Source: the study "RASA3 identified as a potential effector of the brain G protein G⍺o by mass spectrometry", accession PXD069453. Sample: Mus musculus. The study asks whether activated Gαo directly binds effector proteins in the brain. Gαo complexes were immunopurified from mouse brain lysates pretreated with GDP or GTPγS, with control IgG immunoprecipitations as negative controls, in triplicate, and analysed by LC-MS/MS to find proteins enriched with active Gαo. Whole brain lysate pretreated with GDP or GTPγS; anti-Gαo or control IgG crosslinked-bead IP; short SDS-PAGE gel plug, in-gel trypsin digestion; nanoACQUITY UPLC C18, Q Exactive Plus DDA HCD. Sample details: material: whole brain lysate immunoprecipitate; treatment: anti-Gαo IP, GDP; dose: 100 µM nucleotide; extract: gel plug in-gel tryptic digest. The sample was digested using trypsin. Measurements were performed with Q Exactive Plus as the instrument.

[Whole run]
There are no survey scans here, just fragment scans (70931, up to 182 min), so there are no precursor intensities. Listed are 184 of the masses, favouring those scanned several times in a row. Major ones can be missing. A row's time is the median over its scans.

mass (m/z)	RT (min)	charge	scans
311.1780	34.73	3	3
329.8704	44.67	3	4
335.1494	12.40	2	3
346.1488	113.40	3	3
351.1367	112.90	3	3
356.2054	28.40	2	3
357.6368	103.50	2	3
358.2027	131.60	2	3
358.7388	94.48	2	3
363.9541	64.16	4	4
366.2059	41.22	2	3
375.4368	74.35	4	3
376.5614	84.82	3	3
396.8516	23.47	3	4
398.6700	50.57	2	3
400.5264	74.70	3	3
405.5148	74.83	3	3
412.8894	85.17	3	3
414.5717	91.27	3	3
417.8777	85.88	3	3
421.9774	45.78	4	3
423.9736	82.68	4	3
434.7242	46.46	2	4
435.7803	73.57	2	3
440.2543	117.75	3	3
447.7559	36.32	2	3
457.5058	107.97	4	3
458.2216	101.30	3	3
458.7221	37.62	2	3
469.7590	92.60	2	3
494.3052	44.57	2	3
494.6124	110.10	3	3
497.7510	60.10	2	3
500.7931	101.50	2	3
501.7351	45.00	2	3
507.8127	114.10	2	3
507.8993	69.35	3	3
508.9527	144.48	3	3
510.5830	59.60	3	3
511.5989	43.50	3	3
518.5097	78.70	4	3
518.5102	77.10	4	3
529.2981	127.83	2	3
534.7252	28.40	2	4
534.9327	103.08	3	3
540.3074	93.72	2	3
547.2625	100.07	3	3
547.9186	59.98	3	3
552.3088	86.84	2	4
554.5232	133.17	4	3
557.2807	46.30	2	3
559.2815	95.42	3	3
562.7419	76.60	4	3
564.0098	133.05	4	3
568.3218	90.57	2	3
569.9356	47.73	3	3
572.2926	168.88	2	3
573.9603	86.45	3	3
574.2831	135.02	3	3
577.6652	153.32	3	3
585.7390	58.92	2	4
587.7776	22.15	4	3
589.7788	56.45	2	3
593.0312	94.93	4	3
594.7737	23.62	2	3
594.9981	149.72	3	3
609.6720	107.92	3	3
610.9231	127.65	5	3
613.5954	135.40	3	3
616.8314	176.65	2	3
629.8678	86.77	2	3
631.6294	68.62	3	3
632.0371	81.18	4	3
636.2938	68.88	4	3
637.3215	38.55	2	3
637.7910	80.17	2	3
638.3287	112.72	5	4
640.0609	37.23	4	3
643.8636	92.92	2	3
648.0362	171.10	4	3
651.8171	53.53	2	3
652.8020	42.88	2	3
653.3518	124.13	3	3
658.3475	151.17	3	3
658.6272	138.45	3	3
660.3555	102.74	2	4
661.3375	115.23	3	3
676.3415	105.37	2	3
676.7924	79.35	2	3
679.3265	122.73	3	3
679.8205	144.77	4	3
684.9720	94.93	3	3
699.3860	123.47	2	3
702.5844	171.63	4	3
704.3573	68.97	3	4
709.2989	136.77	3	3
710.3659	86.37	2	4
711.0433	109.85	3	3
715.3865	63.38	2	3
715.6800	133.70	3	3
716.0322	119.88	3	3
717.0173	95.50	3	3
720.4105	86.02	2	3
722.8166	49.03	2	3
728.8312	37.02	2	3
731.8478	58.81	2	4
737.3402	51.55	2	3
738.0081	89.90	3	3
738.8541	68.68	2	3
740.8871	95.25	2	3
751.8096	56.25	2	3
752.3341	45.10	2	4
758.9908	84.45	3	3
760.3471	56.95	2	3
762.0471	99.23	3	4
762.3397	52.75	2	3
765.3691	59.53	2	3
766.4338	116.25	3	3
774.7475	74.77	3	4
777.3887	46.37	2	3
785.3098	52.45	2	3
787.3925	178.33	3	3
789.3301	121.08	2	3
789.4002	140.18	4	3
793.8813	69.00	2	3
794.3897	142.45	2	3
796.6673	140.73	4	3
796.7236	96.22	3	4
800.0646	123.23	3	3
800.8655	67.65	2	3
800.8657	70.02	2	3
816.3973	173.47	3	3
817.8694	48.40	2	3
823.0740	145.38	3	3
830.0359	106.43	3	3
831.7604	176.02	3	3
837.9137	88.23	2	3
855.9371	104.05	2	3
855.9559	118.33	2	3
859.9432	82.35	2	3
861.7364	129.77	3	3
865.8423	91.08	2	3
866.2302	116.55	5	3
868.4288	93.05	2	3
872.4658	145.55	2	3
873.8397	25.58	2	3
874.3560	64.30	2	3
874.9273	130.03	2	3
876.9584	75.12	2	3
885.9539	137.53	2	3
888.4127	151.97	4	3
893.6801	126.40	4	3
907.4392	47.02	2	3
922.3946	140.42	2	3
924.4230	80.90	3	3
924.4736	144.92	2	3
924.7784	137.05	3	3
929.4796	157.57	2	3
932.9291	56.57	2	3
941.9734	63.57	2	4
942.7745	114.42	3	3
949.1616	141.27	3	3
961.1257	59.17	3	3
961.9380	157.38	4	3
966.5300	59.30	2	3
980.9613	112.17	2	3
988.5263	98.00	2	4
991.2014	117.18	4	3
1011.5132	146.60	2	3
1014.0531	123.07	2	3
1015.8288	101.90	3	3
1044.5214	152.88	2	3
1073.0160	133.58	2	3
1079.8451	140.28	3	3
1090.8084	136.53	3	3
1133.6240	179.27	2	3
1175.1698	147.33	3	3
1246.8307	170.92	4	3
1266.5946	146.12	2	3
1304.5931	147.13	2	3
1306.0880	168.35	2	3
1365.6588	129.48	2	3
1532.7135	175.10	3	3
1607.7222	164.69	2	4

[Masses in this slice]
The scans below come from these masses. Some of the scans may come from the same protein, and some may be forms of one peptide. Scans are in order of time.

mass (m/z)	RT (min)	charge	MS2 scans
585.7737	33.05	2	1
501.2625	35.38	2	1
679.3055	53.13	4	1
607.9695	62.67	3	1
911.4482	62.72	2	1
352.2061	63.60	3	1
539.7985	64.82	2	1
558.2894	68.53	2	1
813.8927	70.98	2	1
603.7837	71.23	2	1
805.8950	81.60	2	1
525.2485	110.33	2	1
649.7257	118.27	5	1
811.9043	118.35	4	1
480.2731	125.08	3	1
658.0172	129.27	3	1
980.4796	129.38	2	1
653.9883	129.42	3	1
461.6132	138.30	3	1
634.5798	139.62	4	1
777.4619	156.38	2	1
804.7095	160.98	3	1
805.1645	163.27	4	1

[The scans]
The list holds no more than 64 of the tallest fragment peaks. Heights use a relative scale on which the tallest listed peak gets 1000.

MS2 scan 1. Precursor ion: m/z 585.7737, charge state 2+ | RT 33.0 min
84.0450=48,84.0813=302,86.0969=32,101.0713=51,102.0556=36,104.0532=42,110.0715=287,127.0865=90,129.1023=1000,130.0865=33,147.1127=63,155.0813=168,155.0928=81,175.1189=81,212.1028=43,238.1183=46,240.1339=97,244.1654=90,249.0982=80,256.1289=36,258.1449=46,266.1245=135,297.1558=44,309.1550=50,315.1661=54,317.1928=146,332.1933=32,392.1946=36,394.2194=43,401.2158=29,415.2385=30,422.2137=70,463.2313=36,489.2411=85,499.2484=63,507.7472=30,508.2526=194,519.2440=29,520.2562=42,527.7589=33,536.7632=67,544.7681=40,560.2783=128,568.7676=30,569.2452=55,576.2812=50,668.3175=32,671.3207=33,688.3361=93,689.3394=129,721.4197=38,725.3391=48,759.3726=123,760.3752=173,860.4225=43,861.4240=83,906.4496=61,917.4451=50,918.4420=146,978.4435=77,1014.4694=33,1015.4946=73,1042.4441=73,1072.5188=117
Interpreted peaks:
175.1189	y1
1042.4441	y10
258.1449	b2
315.1661	b3
238.1183	y5-H2O²⁺
240.1339	b2-H2O
297.1558	b3-H2O
84.0450	imm. E-H2O
84.0813	imm. K-NH3
102.0556	imm. E
Rank 1: KEGFSESSGSR
Certainty: high, 90%
Other candidates: none close
Protein: Collagen alpha-5(VI) chain (Col6a5, A6H584)

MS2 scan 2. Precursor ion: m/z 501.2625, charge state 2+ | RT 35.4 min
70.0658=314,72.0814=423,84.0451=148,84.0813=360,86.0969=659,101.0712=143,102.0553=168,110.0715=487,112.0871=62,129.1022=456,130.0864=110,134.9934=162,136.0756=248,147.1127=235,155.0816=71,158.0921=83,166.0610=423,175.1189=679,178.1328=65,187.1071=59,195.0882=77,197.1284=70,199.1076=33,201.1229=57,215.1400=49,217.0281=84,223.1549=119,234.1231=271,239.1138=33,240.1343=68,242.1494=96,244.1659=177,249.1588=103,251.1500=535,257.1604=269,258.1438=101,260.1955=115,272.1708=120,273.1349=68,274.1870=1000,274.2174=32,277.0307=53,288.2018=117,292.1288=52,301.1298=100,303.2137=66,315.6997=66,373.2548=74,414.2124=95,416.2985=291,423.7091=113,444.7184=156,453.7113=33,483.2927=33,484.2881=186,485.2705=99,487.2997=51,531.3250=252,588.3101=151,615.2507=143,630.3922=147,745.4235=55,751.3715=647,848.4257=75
Interpreted peaks:
175.1189	y1
274.1870	y2
588.3101	y5
751.3715	y6
444.7184	y7²⁺
251.1500	b2
414.2124	b3
158.0921	y1-NH3
257.1604	y2-NH3
223.1549	a2
273.1349	int HY-CO
292.1288	int YQ
301.1298	int HY
72.0814	imm. V
84.0451	imm. Q-NH3
86.0969	imm. L/I
101.0712	imm. Q
110.0715	imm. H
112.0871	imm. R-NH3
136.0756	imm. Y
Rank 1: IHYQADVR
Certainty: very high, 99%
Other candidates: none close
Protein: C-Jun-amino-terminal kinase-interacting protein 1 (Mapk8ip1, Q9WVI9)

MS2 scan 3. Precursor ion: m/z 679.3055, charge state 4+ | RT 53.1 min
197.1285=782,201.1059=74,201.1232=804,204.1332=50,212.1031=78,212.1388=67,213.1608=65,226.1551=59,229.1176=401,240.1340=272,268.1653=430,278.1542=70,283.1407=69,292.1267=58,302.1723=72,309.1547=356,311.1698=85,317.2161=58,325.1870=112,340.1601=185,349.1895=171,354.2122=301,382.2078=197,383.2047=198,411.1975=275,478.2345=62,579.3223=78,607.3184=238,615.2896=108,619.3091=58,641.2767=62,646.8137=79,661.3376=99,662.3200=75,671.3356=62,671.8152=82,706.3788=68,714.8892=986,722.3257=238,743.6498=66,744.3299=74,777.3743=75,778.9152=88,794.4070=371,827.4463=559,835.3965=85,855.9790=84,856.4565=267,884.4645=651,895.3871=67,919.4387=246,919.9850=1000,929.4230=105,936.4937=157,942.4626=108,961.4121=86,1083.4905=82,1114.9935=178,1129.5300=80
Interpreted peaks:
278.1542	y2
349.1895	y3
478.2345	y4
615.2896	y5
744.3299	y6
1129.5300	y9
1114.9935	y19²⁺
743.6498	y19³⁺
229.1176	b2
794.4070	b7
777.3743	b7-NH3
201.1232	a2
309.1547	int PPN
Rank 1: VEEKPPNPMEGM[Oxidation]TEEQKEHEAMK
Certainty: low, 50%
Other candidates: VEEKPPNPM[Oxidation]EGMTEEQKEHEAMK (low, 40%)
Protein: Chaperone Ric-8A (Ric8a, Q3TIR3)

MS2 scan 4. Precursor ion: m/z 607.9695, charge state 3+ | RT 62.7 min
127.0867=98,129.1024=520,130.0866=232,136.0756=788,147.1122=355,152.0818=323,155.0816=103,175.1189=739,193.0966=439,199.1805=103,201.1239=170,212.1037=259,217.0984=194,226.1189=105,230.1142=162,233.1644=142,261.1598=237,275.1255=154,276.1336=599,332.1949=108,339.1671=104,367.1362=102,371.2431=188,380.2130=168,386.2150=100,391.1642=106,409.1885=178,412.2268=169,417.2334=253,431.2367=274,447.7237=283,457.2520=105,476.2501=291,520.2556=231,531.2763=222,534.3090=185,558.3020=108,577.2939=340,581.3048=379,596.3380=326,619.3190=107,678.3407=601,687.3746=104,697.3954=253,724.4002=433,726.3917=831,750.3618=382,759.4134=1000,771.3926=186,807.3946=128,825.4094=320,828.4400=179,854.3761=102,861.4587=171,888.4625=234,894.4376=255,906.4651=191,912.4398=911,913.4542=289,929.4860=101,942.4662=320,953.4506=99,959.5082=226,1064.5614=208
Interpreted peaks:
175.1189	y1
386.2150	y4
457.2520	y5
558.3020	y6
726.3917	y8
412.2268	y9²⁺
1064.5614	y12
581.3048	y13²⁺
230.1142	b3
212.1037	b3-H2O
Rank 1: SAATQMAPPSGPPATAPGGR
Certainty: high, 90%
Other candidates: none close
Protein: C-Jun-amino-terminal kinase-interacting protein 1 (Mapk8ip1, Q9WVI9)

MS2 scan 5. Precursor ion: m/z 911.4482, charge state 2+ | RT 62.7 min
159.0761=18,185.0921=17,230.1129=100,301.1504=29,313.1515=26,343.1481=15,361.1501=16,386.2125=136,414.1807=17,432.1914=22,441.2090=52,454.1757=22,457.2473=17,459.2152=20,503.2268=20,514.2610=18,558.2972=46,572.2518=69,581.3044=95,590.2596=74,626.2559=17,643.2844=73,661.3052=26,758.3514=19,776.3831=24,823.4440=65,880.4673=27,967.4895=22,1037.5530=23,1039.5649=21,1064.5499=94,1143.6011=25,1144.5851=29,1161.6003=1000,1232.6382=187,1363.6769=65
The same neutral mass as scan 4, at another charge and at about the same time. The peaks in common include scan 4's b3, y4, y5, y6, y12 and y13²⁺.
Interpreted peaks:
386.2125	y4
457.2473	y5
558.2972	y6
823.4440	y9
880.4673	y10
967.4895	y11
1064.5499	y12
1161.6003	y13
581.3044	y13²⁺
1232.6382	y14
1363.6769	y15
159.0761	b2
230.1129	b3
459.2152	b5
590.2596	b6
661.3052	b7
758.3514	b8
1143.6011	y13-H2O
1144.5851	y13-NH3
313.1515	b4-H2O
441.2090	b5-H2O
572.2518	b6-H2O
643.2844	b7-H2O
185.0921	int PS
301.1504	int ATQ
432.1914	int ATQM
Rank 1: SAATQMAPPSGPPATAPGGR
Certainty: very high, 99%
Other candidates: none close
Protein: C-Jun-amino-terminal kinase-interacting protein 1 (Mapk8ip1, Q9WVI9)

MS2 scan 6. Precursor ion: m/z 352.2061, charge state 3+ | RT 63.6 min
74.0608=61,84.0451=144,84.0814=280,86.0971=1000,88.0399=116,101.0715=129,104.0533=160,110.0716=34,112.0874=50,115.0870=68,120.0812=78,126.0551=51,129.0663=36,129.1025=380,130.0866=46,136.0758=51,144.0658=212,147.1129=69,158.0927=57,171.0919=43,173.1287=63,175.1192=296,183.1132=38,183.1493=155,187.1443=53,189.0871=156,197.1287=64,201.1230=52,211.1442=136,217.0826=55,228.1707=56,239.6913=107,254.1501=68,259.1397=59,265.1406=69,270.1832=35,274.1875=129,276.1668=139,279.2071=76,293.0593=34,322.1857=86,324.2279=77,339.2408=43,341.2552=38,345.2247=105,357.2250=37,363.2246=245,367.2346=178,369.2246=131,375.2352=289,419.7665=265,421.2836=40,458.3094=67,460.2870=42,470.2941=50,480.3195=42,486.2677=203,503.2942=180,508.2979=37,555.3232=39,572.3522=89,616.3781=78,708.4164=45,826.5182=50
Interpreted peaks:
175.1192	y1
369.2246	y3
363.2246	y6²⁺
419.7665	y7²⁺
470.2941	y8²⁺
217.0826	b2
158.0927	y1-NH3
508.2979	y4-NH3
708.4164	y6-NH3
88.0399	a1
189.0871	a2
357.2250	int SLR
74.0608	imm. T
86.0971	imm. L/I
112.0874	imm. R-NH3
Rank 1: DTLSLRPPR
Certainty: very high, 99%
Other candidates: none close
Protein: C-Jun-amino-terminal kinase-interacting protein 1 (Mapk8ip1, Q9WVI9)

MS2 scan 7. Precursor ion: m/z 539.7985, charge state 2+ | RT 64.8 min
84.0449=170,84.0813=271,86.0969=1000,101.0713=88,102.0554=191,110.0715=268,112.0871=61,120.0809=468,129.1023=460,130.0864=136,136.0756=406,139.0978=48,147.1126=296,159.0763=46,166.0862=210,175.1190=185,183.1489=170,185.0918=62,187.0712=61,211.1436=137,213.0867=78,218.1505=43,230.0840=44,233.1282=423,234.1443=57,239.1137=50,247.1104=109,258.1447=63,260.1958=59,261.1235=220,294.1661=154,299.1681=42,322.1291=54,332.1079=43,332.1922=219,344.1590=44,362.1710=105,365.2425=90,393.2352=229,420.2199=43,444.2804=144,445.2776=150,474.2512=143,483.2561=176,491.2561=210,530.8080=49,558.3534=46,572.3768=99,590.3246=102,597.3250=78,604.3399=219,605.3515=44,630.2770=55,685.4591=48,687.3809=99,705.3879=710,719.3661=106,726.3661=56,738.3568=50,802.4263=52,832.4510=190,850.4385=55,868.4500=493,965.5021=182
Interpreted peaks:
175.1190	y1
491.2561	y4
604.3399	y5
705.3879	y6
868.4500	y7
965.5021	y8
483.2561	y8²⁺
211.1436	b2
687.3809	y6-H2O
850.4385	y7-H2O
474.2512	y8-H2O²⁺
183.1489	a2
233.1282	int PY-CO
261.1235	int PY
344.1590	int PYT-H2O
362.1710	int PYT
84.0449	imm. Q-NH3
86.0969	imm. L/I
101.0713	imm. Q
112.0871	imm. R-NH3
136.0756	imm. Y
Rank 1: IPYTLSQTR
Certainty: very high, 99%
Other candidates: none close
Protein: P2Y purinoceptor 12 (P2ry12, Q9CPV9)

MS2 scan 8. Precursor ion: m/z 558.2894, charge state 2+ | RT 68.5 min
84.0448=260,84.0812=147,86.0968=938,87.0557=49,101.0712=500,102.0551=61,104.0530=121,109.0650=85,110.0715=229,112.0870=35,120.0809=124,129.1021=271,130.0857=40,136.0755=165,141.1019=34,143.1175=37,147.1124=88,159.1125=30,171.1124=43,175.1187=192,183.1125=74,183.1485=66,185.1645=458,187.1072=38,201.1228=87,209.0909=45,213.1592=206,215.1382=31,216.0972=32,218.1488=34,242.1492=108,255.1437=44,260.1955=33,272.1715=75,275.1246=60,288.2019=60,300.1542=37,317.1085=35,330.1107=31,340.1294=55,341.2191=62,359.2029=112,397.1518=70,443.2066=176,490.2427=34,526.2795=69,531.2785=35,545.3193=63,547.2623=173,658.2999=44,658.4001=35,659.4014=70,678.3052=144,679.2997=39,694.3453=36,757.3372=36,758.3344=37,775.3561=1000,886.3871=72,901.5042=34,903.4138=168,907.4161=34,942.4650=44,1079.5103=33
Interpreted peaks:
175.1187	y1
272.1715	y2
359.2029	y3
490.2427	y4
547.2623	y5
678.3052	y6
775.3561	y7
903.4138	y8
213.1592	b2
341.2191	b3
255.1437	y2-NH3
758.3344	y7-NH3
886.3871	y8-NH3
443.2066	y8-H2O²⁺
185.1645	a2
242.1492	int IQ
84.0448	imm. Q-NH3
86.0968	imm. L/I
101.0712	imm. Q
104.0530	imm. M
112.0870	imm. R-NH3
Rank 1: VIQPMGMSPR
Certainty: very high, 99%
Other candidates: none close
Protein: Chaperone Ric-8A (Ric8a, Q3TIR3)

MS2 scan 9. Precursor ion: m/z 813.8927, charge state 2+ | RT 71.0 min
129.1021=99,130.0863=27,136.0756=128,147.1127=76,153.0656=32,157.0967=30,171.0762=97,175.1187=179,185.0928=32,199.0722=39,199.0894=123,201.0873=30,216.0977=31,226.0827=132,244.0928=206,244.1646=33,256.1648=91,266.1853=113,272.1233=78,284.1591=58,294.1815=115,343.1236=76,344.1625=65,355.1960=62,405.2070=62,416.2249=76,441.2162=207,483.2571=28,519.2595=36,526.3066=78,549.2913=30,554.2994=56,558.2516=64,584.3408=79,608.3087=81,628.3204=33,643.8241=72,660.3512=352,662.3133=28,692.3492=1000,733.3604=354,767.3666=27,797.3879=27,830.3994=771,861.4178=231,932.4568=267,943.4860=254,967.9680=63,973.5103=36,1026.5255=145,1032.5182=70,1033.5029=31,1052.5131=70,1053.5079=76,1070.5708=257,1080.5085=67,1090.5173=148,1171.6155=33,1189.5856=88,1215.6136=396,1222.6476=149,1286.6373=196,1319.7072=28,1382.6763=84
Interpreted peaks:
175.1187	y1
405.2070	y3
662.3133	y5
830.3994	y7
943.4860	y8
1090.5173	y9
1189.5856	y10
1286.6373	y11
643.8241	y11²⁺
692.3492	y12²⁺
244.0928	b2
797.3879	b7
1026.5255	y9-CH4SO
1222.6476	y11-CH4SO
660.3512	y12-CH4SO²⁺
226.0827	b2-H2O
519.2595	b5-H2O
216.0977	a2
294.1815	int PPV
344.1625	int PVM[Oxidation]
441.2162	int PPVM[Oxidation]
554.2994	int PPVM[Oxidation]L
Rank 1: ENPPVM[Oxidation]LPAQETER
Certainty: very high, 99%
Other candidates: none close
Protein: Chaperone Ric-8A (Ric8a, Q3TIR3)
Further peaks fit a co-eluting peptide: SPTGNTPPVIDSVSEK [z=2] - y1 147.1127, b2 185.0928, y5 549.2913, b6 558.2516, y10 1070.5708, y11 1171.6155

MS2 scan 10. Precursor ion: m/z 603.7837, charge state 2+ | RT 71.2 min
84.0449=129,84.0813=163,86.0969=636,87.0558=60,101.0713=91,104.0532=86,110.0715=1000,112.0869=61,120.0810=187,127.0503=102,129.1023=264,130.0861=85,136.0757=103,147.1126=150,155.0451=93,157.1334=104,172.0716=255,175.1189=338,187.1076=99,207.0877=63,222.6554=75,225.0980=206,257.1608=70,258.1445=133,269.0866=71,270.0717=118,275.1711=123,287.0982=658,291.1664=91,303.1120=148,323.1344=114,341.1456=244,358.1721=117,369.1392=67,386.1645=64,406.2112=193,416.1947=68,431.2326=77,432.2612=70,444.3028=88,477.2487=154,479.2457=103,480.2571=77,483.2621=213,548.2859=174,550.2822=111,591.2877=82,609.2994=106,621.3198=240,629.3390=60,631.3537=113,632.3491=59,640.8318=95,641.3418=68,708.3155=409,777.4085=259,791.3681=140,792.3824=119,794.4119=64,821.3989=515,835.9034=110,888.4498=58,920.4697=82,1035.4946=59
Interpreted peaks:
147.1126	y1
275.1711	y2
406.2112	y3
477.2487	y4
548.2859	y5
708.3155	y6
821.3989	y7
920.4697	y8
1035.4946	y9
172.0716	b2
287.0982	b3
386.1645	b4
129.1023	y1-H2O
130.0861	y1-NH3
257.1608	y2-H2O
258.1445	y2-NH3
155.0451	b2-NH3
269.0866	b3-H2O
270.0717	b3-NH3
369.1392	b4-NH3
358.1721	a4
303.1120	int C[Carbamidomethyl]AA
416.1947	int LC[Carbamidomethyl]AA
84.0449	imm. Q-NH3
84.0813	imm. K-NH3
86.0969	imm. L/I
87.0558	imm. N
101.0713	imm. Q
104.0532	imm. M
Rank 1: GNDVLC[Carbamidomethyl]AAMQK
Certainty: very high, 99%
Other candidates: none close
Protein: C-Jun-amino-terminal kinase-interacting protein 1 (Mapk8ip1, Q9WVI9)

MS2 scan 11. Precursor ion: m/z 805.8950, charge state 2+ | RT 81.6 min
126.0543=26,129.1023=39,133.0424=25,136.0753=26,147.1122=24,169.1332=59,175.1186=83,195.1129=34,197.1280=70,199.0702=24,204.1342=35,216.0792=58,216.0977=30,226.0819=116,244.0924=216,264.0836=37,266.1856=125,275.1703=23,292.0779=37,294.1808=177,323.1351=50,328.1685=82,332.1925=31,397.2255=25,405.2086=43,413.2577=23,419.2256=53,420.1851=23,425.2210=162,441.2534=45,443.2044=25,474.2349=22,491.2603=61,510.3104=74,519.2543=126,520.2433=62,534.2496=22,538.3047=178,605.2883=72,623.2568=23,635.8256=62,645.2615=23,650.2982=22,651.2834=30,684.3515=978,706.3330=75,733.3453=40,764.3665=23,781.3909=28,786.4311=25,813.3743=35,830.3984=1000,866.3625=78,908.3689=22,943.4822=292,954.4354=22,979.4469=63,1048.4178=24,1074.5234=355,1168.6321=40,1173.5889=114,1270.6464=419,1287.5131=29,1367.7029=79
Relative to scan 9, the neutral mass is about 16.00 Da lighter. The peaks in common include scan 9's b2, y1, y3, y7 and y8. Moved by the same mass, divided by the ion's charge: scan 9's b7 to 781.3909, y9 to 1074.5234, y10 to 1173.5889, y11 to 1270.6464, y11²⁺ to 635.8256.
Interpreted peaks:
175.1186	y1
405.2086	y3
534.2496	y4
733.3453	y6
830.3984	y7
943.4822	y8
1074.5234	y9
1173.5889	y10
1270.6464	y11
635.8256	y11²⁺
1367.7029	y12
684.3515	y12²⁺
244.0924	b2
781.3909	b7
813.3743	y7-NH3
226.0819	b2-H2O
323.1351	b3-H2O
420.1851	b4-H2O
519.2543	b5-H2O
520.2433	b5-NH3
650.2982	b6-H2O
651.2834	b6-NH3
764.3665	b7-NH3
216.0977	a2
169.1332	int PV-CO
195.1129	int PP
197.1280	int PV
294.1808	int PPV
328.1685	int PVM
425.2210	int PPVM
441.2534	int PVML
538.3047	int PPVML
Rank 1: ENPPVMLPAQETER
Certainty: very high, 98%
Other candidates: none close
Protein: Chaperone Ric-8A (Ric8a, Q3TIR3)

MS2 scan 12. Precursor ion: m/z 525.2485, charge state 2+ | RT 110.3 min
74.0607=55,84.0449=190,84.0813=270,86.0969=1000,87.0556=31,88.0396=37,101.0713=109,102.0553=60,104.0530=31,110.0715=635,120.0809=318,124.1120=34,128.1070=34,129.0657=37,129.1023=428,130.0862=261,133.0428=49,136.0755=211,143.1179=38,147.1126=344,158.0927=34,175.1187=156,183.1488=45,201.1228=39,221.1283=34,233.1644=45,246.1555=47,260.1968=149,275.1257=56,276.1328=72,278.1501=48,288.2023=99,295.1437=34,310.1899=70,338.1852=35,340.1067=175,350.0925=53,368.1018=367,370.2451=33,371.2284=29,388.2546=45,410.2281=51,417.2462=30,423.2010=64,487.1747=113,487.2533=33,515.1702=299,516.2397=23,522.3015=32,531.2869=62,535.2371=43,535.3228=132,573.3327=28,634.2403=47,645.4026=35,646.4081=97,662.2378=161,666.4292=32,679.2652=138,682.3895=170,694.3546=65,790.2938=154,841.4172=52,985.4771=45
Interpreted peaks:
147.1126	y1
260.1968	y2
388.2546	y3
535.3228	y4
682.3895	y5
410.2281	y6²⁺
368.1018	b3
515.1702	b4
662.2378	b5
790.2938	b6
129.1023	y1-H2O
130.0862	y1-NH3
370.2451	y3-H2O
371.2284	y3-NH3
350.0925	b3-H2O
340.1067	a3
487.1747	a4
634.2403	a5
516.2397	precursor-H2O²⁺
276.1328	int FQ
295.1437	int FF
423.2010	int FFQ
84.0449	imm. Q-NH3
84.0813	imm. K-NH3
86.0969	imm. L/I
101.0713	imm. Q
110.0715	imm. H
120.0809	imm. F
Rank 1: C[Pyro-carbamidomethyl]SHFFQLK
Certainty: moderate, 75%
Other candidates: none close
Protein: C-Jun-amino-terminal kinase-interacting protein 1 (Mapk8ip1, Q9WVI9), if the peptide is right

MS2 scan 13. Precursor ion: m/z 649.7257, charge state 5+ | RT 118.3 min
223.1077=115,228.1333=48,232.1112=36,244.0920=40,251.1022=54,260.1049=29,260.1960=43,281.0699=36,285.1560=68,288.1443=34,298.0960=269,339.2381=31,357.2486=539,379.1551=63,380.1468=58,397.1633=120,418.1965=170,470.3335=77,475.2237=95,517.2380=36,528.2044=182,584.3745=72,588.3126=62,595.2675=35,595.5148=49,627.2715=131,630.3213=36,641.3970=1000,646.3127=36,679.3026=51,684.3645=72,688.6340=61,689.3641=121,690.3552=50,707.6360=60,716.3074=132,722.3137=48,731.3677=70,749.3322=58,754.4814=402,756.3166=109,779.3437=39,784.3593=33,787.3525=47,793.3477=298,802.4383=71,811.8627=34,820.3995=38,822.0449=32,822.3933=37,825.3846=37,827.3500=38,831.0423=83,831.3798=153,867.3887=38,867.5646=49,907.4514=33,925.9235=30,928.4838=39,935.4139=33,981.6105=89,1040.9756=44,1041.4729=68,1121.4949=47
Interpreted peaks:
260.1960	y2
357.2486	y3
470.3335	y4
584.3745	y5
641.3970	y6
754.4814	y7
867.5646	y8
981.6105	y9
298.0960	b2
397.1633	b3
528.2044	b4
627.2715	b5
756.3166	b6
827.3500	b7
793.3477	b14²⁺
688.6340	b18³⁺
722.3137	b19³⁺
831.0423	b22³⁺
339.2381	y3-H2O
379.1551	b3-H2O
646.3127	precursor-NH3⁵⁺
228.1333	int NL
232.1112	int C[Carbamidomethyl]V-CO
244.0920	int AGD
260.1049	int C[Carbamidomethyl]V
285.1560	int LGN
831.3798	b22³⁺ M+1
Rank 1: HC[Carbamidomethyl]VMVEAAGDRTEEFHGHTVNLLGNLPLK
Certainty: very high, 99%
Other candidates: none close
Protein: Chaperone Ric-8A (Ric8a, Q3TIR3)

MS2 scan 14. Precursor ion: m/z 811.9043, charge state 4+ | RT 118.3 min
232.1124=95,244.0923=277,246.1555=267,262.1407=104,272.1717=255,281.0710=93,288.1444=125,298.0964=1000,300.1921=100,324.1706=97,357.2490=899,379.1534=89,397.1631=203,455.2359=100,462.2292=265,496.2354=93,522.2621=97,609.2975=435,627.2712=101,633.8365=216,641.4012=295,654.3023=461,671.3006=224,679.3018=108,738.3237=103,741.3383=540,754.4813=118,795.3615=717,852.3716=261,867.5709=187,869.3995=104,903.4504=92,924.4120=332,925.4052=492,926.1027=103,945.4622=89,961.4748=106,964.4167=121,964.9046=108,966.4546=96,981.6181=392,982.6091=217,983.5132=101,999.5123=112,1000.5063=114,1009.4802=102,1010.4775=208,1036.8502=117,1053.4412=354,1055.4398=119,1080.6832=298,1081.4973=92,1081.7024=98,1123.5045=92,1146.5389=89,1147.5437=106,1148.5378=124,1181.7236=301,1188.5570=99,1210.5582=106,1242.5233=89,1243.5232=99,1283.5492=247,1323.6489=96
Same neutral mass as scan 13, in a different charge state and at about the same time. Shared peaks include scan 13's b2, b3, b5, y3, y6, y7, y8 and y9.
Interpreted peaks:
357.2490	y3
641.4012	y6
754.4813	y7
867.5709	y8
981.6181	y9
1080.6832	y10
1181.7236	y11
298.0964	b2
397.1631	b3
627.2712	b5
379.1534	b3-H2O
1123.5045	b20-H2O²⁺
244.0923	int AGD
Rank 1: HC[Carbamidomethyl]VMVEAAGDRTEEFHGHTVNLLGNLPLK
Certainty: high, 90%
Other candidates: none close
Protein: Chaperone Ric-8A (Ric8a, Q3TIR3)

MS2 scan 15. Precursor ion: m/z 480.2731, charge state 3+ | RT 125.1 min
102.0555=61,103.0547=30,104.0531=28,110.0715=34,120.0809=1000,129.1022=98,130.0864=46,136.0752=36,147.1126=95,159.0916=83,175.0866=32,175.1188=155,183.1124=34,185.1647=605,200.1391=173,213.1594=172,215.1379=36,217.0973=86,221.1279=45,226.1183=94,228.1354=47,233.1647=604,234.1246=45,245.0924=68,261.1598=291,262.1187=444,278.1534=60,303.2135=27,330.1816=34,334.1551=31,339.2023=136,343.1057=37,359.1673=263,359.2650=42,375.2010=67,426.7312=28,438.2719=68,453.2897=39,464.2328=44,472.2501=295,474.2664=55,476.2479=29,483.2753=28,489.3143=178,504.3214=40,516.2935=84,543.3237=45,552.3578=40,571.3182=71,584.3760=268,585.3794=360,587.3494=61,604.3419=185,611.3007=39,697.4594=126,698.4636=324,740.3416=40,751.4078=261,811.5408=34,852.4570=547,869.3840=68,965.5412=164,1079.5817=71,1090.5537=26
Interpreted peaks:
175.1188	y1
303.2135	y2
489.3143	y4
604.3419	y5
751.4078	y6
852.4570	y7
426.7312	y7²⁺
965.5412	y8
483.2753	y8²⁺
1079.5817	y9
213.1594	b2
474.2664	b4
587.3494	b5
185.1647	a2
200.1391	int NI-CO
215.1379	int IT
228.1354	int NI
233.1647	int LF-CO
234.1246	int FN-CO
261.1598	int LF
262.1187	int FN
375.2010	int LFN
476.2479	int FNIT
120.0809	imm. F
Rank 1: VLFNITFDSVKR
Certainty: very high, 99%
Other candidates: none close
Protein: Chaperone Ric-8A (Ric8a, Q3TIR3)

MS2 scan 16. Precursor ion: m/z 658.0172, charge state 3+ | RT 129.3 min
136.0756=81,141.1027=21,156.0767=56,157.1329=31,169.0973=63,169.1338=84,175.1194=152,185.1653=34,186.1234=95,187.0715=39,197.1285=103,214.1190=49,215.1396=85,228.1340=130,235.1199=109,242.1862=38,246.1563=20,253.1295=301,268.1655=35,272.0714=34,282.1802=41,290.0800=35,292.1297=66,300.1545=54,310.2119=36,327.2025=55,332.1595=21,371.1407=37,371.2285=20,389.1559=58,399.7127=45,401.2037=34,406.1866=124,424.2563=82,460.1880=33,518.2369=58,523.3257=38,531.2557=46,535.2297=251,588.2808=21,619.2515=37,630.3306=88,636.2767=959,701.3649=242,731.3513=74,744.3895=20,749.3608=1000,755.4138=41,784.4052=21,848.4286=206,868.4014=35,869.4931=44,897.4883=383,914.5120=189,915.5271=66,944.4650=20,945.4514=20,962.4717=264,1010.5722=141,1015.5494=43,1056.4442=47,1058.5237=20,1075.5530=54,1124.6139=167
Interpreted peaks:
175.1194	y1
246.1563	y2
406.1866	y3
535.2297	y4
636.2767	y5
749.3608	y6
848.4286	y7
962.4717	y8
1075.5530	y9
242.1862	b2
371.2285	b3
531.2557	b4
630.3306	b5
701.3649	b6
399.7127	b7²⁺
897.4883	b8
1010.5722	b9
1124.6139	b10
389.1559	y3-NH3
619.2515	y5-NH3
731.3513	y6-H2O
944.4650	y8-H2O
945.4514	y8-NH3
1058.5237	y9-NH3
869.4931	a8
141.1027	int AP-CO
169.0973	int AP
169.1338	int PV-CO
186.1234	int NV-CO
197.1285	int PV
214.1190	int NV
215.1396	int LT
228.1340	int LN
268.1655	int VAP
272.0714	int EC[Carbamidomethyl]-H2O
290.0800	int EC[Carbamidomethyl]
310.2119	int PVL
327.2025	int VLN
424.2563	int PVLN
460.1880	int EC[Carbamidomethyl]VA
523.3257	int PVLNV
Rank 1: LKEC[Carbamidomethyl]VAPVLNVLTEC[Carbamidomethyl]AR
Certainty: very high, 99%
Other candidates: none close
Protein: Chaperone Ric-8A (Ric8a, Q3TIR3)

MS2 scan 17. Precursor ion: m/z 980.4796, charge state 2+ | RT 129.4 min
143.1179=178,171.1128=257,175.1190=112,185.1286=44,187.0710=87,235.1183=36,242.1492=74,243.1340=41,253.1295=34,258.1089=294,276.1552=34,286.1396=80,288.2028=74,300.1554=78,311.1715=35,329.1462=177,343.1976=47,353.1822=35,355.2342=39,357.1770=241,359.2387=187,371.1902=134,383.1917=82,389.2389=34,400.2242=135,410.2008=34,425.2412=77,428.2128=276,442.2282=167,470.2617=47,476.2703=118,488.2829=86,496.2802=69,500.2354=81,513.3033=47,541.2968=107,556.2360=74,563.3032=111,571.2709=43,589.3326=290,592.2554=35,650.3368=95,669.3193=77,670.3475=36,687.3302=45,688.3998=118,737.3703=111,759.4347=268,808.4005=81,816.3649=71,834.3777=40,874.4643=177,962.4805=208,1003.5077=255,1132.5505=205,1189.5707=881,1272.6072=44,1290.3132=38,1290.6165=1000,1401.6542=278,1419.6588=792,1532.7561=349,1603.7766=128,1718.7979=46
Interpreted peaks:
175.1190	y1
288.2028	y2
359.2387	y3
488.2829	y4
589.3326	y5
688.3998	y6
759.4347	y7
874.4643	y8
1003.5077	y9
1132.5505	y10
1189.5707	y11
1290.6165	y12
1419.6588	y13
1532.7561	y14
1603.7766	y15
1718.7979	y16
171.1128	b2
242.1492	b3
357.1770	b4
428.2128	b5
541.2968	b6
670.3475	b7
1272.6072	y12-H2O
1401.6542	y13-H2O
410.2008	b5-H2O
143.1179	a2
513.3033	a6
185.1286	int AL
187.0710	int AD
243.1340	int LE
258.1089	int ADA
286.1396	int VAD
300.1554	int DAL
371.1902	int ADAL
Rank 1: AVADALETGEEDAVTEALR
Certainty: very high, 99%
Other candidates: none close
Protein: Chaperone Ric-8A (Ric8a, Q3TIR3)

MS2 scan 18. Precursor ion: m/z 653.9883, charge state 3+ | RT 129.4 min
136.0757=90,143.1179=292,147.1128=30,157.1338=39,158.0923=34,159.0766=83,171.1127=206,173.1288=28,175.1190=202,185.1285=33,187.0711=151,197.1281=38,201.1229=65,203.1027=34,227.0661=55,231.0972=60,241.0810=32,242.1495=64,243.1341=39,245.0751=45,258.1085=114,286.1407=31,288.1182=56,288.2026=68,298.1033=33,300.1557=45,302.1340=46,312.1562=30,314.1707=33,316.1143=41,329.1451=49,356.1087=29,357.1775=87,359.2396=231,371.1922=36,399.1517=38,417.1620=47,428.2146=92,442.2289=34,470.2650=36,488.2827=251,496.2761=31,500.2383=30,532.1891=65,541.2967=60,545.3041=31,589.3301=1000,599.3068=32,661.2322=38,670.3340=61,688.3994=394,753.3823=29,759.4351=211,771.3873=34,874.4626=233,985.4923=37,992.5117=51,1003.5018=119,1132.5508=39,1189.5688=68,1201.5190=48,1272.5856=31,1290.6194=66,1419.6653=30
The same neutral mass as scan 17, at another charge and at about the same time. The peaks in common include that scan's y6, y7, y8, y9, y10, y11, y12 and y13.
Interpreted peaks:
175.1190	y1
288.2026	y2
359.2396	y3
488.2827	y4
589.3301	y5
688.3994	y6
759.4351	y7
874.4626	y8
1003.5018	y9
1132.5508	y10
1189.5688	y11
1290.6194	y12
1419.6653	y13
171.1127	b2
242.1495	b3
357.1775	b4
428.2146	b5
541.2967	b6
670.3340	b7
771.3873	b8
1201.5190	b12
158.0923	y1-NH3
985.4923	y9-H2O
753.3823	b8-H2O
143.1179	a2
157.1338	int AL-CO
159.0766	int TG
173.1288	int VT-CO
185.1285	int AL
187.0711	int AD
201.1229	int VT
203.1027	int ET-CO
227.0661	int ED-H2O
231.0972	int ET
243.1341	int LE
245.0751	int ED
258.1085	int ADA
286.1407	int VAD
288.1182	int ETG
298.1033	int GEE-H2O
300.1557	int DAL
302.1340	int TEA
314.1707	int ALE
316.1143	int GEE
371.1922	int ADAL
417.1620	int ETGE
Rank 1: AVADALETGEEDAVTEALR
Certainty: very high, 99%
Other candidates: none close
Protein: Chaperone Ric-8A (Ric8a, Q3TIR3)

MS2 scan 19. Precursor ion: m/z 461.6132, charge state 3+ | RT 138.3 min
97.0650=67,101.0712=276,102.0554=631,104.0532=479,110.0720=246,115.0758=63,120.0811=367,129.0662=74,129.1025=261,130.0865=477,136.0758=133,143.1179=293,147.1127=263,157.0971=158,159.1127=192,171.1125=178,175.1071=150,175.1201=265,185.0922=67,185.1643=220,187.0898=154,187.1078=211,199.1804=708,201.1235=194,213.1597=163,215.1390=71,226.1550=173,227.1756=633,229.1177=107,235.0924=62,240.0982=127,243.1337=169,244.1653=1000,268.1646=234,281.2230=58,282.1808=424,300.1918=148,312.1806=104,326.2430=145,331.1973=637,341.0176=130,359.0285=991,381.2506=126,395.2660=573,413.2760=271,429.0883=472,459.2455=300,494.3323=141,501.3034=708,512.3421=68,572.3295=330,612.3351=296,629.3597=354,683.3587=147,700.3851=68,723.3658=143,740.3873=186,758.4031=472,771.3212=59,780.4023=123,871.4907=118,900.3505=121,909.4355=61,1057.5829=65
Interpreted peaks:
147.1127	y1
244.1653	y2
331.1973	y3
501.3034	y5
629.3597	y6
758.4031	y7
871.4907	y8
1057.5829	y10
227.1756	b2
326.2430	b3
413.2760	b4
512.3421	b5
129.1025	y1-H2O
130.0865	y1-NH3
226.1550	y2-H2O
157.0971	y3-H2O²⁺
612.3351	y6-NH3
740.3873	y7-H2O
395.2660	b4-H2O
494.3323	b5-H2O
199.1804	a2
143.1179	int GL-CO
159.1127	int VS-CO
171.1125	int GL
185.0922	int SP
185.1643	int LV-CO
187.1078	int VS
201.1235	int LS
213.1597	int LV
215.1390	int LE-CO
243.1337	int LE
282.1808	int LVS-H2O
300.1918	int LVS
101.0712	imm. Q
102.0554	imm. E
Rank 1: LLVSVLEQGLSPK
Certainty: very high, 99%
Other candidates: none close
Protein: Chaperone Ric-8A (Ric8a, Q3TIR3)

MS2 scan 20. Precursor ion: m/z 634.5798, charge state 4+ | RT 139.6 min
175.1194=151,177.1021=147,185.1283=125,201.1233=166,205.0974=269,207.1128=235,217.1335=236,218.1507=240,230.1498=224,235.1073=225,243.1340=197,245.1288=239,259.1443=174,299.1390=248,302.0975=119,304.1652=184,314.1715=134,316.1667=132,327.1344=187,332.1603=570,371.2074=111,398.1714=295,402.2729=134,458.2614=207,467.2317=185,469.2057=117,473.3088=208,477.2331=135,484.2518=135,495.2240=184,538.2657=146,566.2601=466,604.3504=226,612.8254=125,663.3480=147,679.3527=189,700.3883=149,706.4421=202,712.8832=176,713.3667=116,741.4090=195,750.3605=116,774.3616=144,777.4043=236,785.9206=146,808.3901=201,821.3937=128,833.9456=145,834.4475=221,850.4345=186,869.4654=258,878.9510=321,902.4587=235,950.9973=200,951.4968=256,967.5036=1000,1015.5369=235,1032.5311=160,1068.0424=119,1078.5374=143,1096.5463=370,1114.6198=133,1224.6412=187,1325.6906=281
Interpreted peaks:
218.1507	y2
402.2729	y4
473.3088	y5
604.3504	y6
741.4090	y7
371.2074	y7²⁺
967.5036	y9
484.2518	y9²⁺
1096.5463	y10
1224.6412	y11
612.8254	y11²⁺
1325.6906	y12
663.3480	y12²⁺
712.8832	y13²⁺
777.4043	y14²⁺
833.9456	y15²⁺
869.4654	y16²⁺
950.9973	y17²⁺
1032.5311	y18²⁺
1068.0424	y19²⁺
304.1652	b3
201.1233	y2-NH3
1078.5374	y10-H2O
314.1715	int AIE
316.1667	int FPA
332.1603	int PAY
398.1714	int AYY
458.2614	int EVTK
469.2057	int AYYA
477.2331	int YAIE
495.2240	int PAYY
566.2601	int PAYYA
834.4475	y15²⁺ M+1
951.4968	y17²⁺ M+1
Rank 1: GVFPAYYAIEVTKEPEHMAALAK
Certainty: very high, 99%
Other candidates: none close
Protein: C-Jun-amino-terminal kinase-interacting protein 1 (Mapk8ip1, Q9WVI9)

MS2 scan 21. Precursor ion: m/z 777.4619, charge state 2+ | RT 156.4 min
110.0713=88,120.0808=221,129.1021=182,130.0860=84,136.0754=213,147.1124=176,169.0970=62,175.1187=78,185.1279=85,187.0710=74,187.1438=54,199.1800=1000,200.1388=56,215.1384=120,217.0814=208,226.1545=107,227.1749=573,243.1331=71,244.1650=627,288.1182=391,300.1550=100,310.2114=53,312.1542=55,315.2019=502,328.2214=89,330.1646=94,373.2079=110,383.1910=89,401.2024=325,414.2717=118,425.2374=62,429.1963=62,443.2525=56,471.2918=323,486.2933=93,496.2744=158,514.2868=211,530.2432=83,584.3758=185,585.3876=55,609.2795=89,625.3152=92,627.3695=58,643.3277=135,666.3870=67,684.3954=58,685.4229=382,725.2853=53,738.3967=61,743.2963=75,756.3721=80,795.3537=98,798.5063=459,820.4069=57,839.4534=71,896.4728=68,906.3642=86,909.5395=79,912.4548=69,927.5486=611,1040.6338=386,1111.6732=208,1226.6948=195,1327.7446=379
Interpreted peaks:
147.1124	y1
244.1650	y2
315.2019	y3
414.2717	y4
471.2918	y5
584.3758	y6
685.4229	y7
798.5063	y8
927.5486	y9
1040.6338	y10
1111.6732	y11
1226.6948	y12
1327.7446	y13
227.1749	b2
328.2214	b3
443.2525	b4
514.2868	b5
627.3695	b6
129.1021	y1-H2O
130.0860	y1-NH3
226.1545	y2-H2O
909.5395	y9-H2O
310.2114	b3-H2O
425.2374	b4-H2O
496.2744	b5-H2O
738.3967	b7-H2O
199.1800	a2
486.2933	a5
169.0970	int AP
185.1279	int AL
187.0710	int DA
187.1438	int LT-CO
215.1384	int LT
217.0814	int TD
243.1331	int LE
288.1182	int TDA
300.1550	int DAL
312.1542	int LTD-H2O
330.1646	int LTD
401.2024	int LTDA
429.1963	int DALE
Rank 1: LLTDALELTLGVAPK
Certainty: very high, 99%
Other candidates: none close
Protein: Chaperone Ric-8A (Ric8a, Q3TIR3)

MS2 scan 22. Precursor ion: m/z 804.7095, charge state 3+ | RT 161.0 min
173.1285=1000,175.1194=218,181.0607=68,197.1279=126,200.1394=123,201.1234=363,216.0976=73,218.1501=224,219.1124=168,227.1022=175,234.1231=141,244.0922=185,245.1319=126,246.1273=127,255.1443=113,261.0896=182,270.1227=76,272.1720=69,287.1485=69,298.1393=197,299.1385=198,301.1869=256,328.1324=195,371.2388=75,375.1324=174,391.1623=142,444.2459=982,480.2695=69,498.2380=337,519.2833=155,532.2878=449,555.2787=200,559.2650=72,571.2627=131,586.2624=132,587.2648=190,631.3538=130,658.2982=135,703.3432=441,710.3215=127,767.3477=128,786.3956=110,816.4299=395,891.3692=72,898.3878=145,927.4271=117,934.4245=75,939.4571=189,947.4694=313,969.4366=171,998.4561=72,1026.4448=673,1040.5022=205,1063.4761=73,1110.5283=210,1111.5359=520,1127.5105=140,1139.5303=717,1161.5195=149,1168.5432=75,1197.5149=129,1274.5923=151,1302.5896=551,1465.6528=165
Interpreted peaks:
218.1501	y2
444.2459	y4
703.3432	y6
816.4299	y7
947.4694	y8
1110.5283	y9
710.3215	b7
767.3477	b8
898.3878	b9
1026.4448	b11
1139.5303	b12
1302.5896	b13
1465.6528	b14
200.1394	y2-H2O
201.1234	y2-NH3
555.2787	y5-NH3
998.4561	a11
1111.5359	a12
1274.5923	a13
227.1022	int PE
245.1319	int ML
298.1393	int PEA
571.2627	int IYYM
Rank 1: [Gln->pyro-Glu]-QYVGAAHGMAGIYYMLMQPEAK
Certainty: very high, 99%
Other candidates: none close
Protein: LanC-like protein 2 (Lancl2, Q9JJK2)

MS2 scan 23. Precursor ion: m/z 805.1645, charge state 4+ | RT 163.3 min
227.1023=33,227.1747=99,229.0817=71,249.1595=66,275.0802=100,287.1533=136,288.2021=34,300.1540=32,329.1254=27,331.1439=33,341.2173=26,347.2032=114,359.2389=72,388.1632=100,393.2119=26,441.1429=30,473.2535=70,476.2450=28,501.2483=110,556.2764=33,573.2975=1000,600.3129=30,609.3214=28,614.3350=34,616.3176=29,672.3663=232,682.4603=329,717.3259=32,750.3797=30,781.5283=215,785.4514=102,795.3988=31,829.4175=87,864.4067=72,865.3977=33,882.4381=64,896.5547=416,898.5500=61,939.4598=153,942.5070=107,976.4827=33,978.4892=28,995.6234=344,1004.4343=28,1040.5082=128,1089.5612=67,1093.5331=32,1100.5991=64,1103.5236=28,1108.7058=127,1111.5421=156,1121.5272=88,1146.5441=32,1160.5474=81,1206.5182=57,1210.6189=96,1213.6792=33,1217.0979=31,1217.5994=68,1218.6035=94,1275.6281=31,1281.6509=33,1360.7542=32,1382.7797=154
Interpreted peaks:
347.2032	y3
476.2450	y4
573.2975	y5
287.1533	y5²⁺
672.3663	y6
785.4514	y7
898.5500	y8
1100.5991	y10
1213.6792	y11
1360.7542	y12
829.4175	b7
942.5070	b8
1089.5612	b9
1218.6035	b10
1275.6281	b11
1160.5474	b21²⁺
1217.0979	b22²⁺
882.4381	b24³⁺
556.2764	y5-NH3
1217.5994	b22²⁺ M+1
Rank 1: IPDRPYSLFEGM[Oxidation]AGAVHFLSDILVPETAR
Certainty: very high, 99%
Other candidates: none close
Protein: LanC-like protein 2 (Lancl2, Q9JJK2)
Further peaks fit a co-eluting peptide: VSC[Carbamidomethyl]LGVTDDGMAVATGSWDSFLK [z=3] - y5 609.3214, y6 795.3988, y8 939.4598, b10 1004.4343, y9 1040.5082, y10 1111.5421, b12 1206.5182, y12 1281.6509

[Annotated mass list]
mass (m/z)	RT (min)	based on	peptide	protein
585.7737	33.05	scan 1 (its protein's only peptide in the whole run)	KEGFSESSGSR	Col6a5 (rests on one peptide)
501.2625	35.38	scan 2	IHYQADVR	Mapk8ip1
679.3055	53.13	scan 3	VEEKPPNPMEGM[Oxidation]TEEQKEHEAMK (site uncertain)	Ric8a
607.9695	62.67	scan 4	SAATQMAPPSGPPATAPGGR	Mapk8ip1
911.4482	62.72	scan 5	SAATQMAPPSGPPATAPGGR	Mapk8ip1
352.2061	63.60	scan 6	DTLSLRPPR	Mapk8ip1
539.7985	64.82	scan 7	IPYTLSQTR	P2ry12
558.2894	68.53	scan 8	VIQPMGMSPR	Ric8a
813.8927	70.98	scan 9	ENPPVM[Oxidation]LPAQETER	Ric8a
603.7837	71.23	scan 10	GNDVLC[Carbamidomethyl]AAMQK	Mapk8ip1
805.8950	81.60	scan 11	ENPPVMLPAQETER	Ric8a
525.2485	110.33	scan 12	C[Pyro-carbamidomethyl]SHFFQLK (uncertain)	Mapk8ip1, if the peptide is right
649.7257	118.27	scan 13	HC[Carbamidomethyl]VMVEAAGDRTEEFHGHTVNLLGNLPLK	Ric8a
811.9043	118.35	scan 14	HC[Carbamidomethyl]VMVEAAGDRTEEFHGHTVNLLGNLPLK	Ric8a
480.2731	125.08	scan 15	VLFNITFDSVKR	Ric8a
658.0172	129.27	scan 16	LKEC[Carbamidomethyl]VAPVLNVLTEC[Carbamidomethyl]AR	Ric8a
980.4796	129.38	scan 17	AVADALETGEEDAVTEALR	Ric8a
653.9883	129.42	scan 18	AVADALETGEEDAVTEALR	Ric8a
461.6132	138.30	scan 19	LLVSVLEQGLSPK	Ric8a
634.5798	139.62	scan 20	GVFPAYYAIEVTKEPEHMAALAK	Mapk8ip1
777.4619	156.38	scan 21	LLTDALELTLGVAPK	Ric8a
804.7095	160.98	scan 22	[Gln->pyro-Glu]-QYVGAAHGMAGIYYMLMQPEAK	Lancl2
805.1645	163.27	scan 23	IPDRPYSLFEGM[Oxidation]AGAVHFLSDILVPETAR	Lancl2

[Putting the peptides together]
- Scans 2, 4, 5, 6, 10 and 20: 5 peptides of C-Jun-amino-terminal kinase-interacting protein 1 (Mapk8ip1, Q9WVI9). These scans cover residues 63-71, 236-255, 263-270, 533-555 and 578-588 of its 707 residues. Scan 12 may belong here too.
- Scans 3, 8, 9, 11, 13, 14, 15, 16, 17, 18, 19 and 21: 9 peptides of Chaperone Ric-8A (Ric8a, Q3TIR3). These scans cover residues 5-23, 49-61, 191-219, 226-237, 256-284, 326-342, 459-481 and 494-503 of its 530 residues.
- Scans 22 and 23: 2 peptides of LanC-like protein 2 (Lancl2, Q9JJK2). These scans cover residues 258-279 and 410-438 of its 450 residues.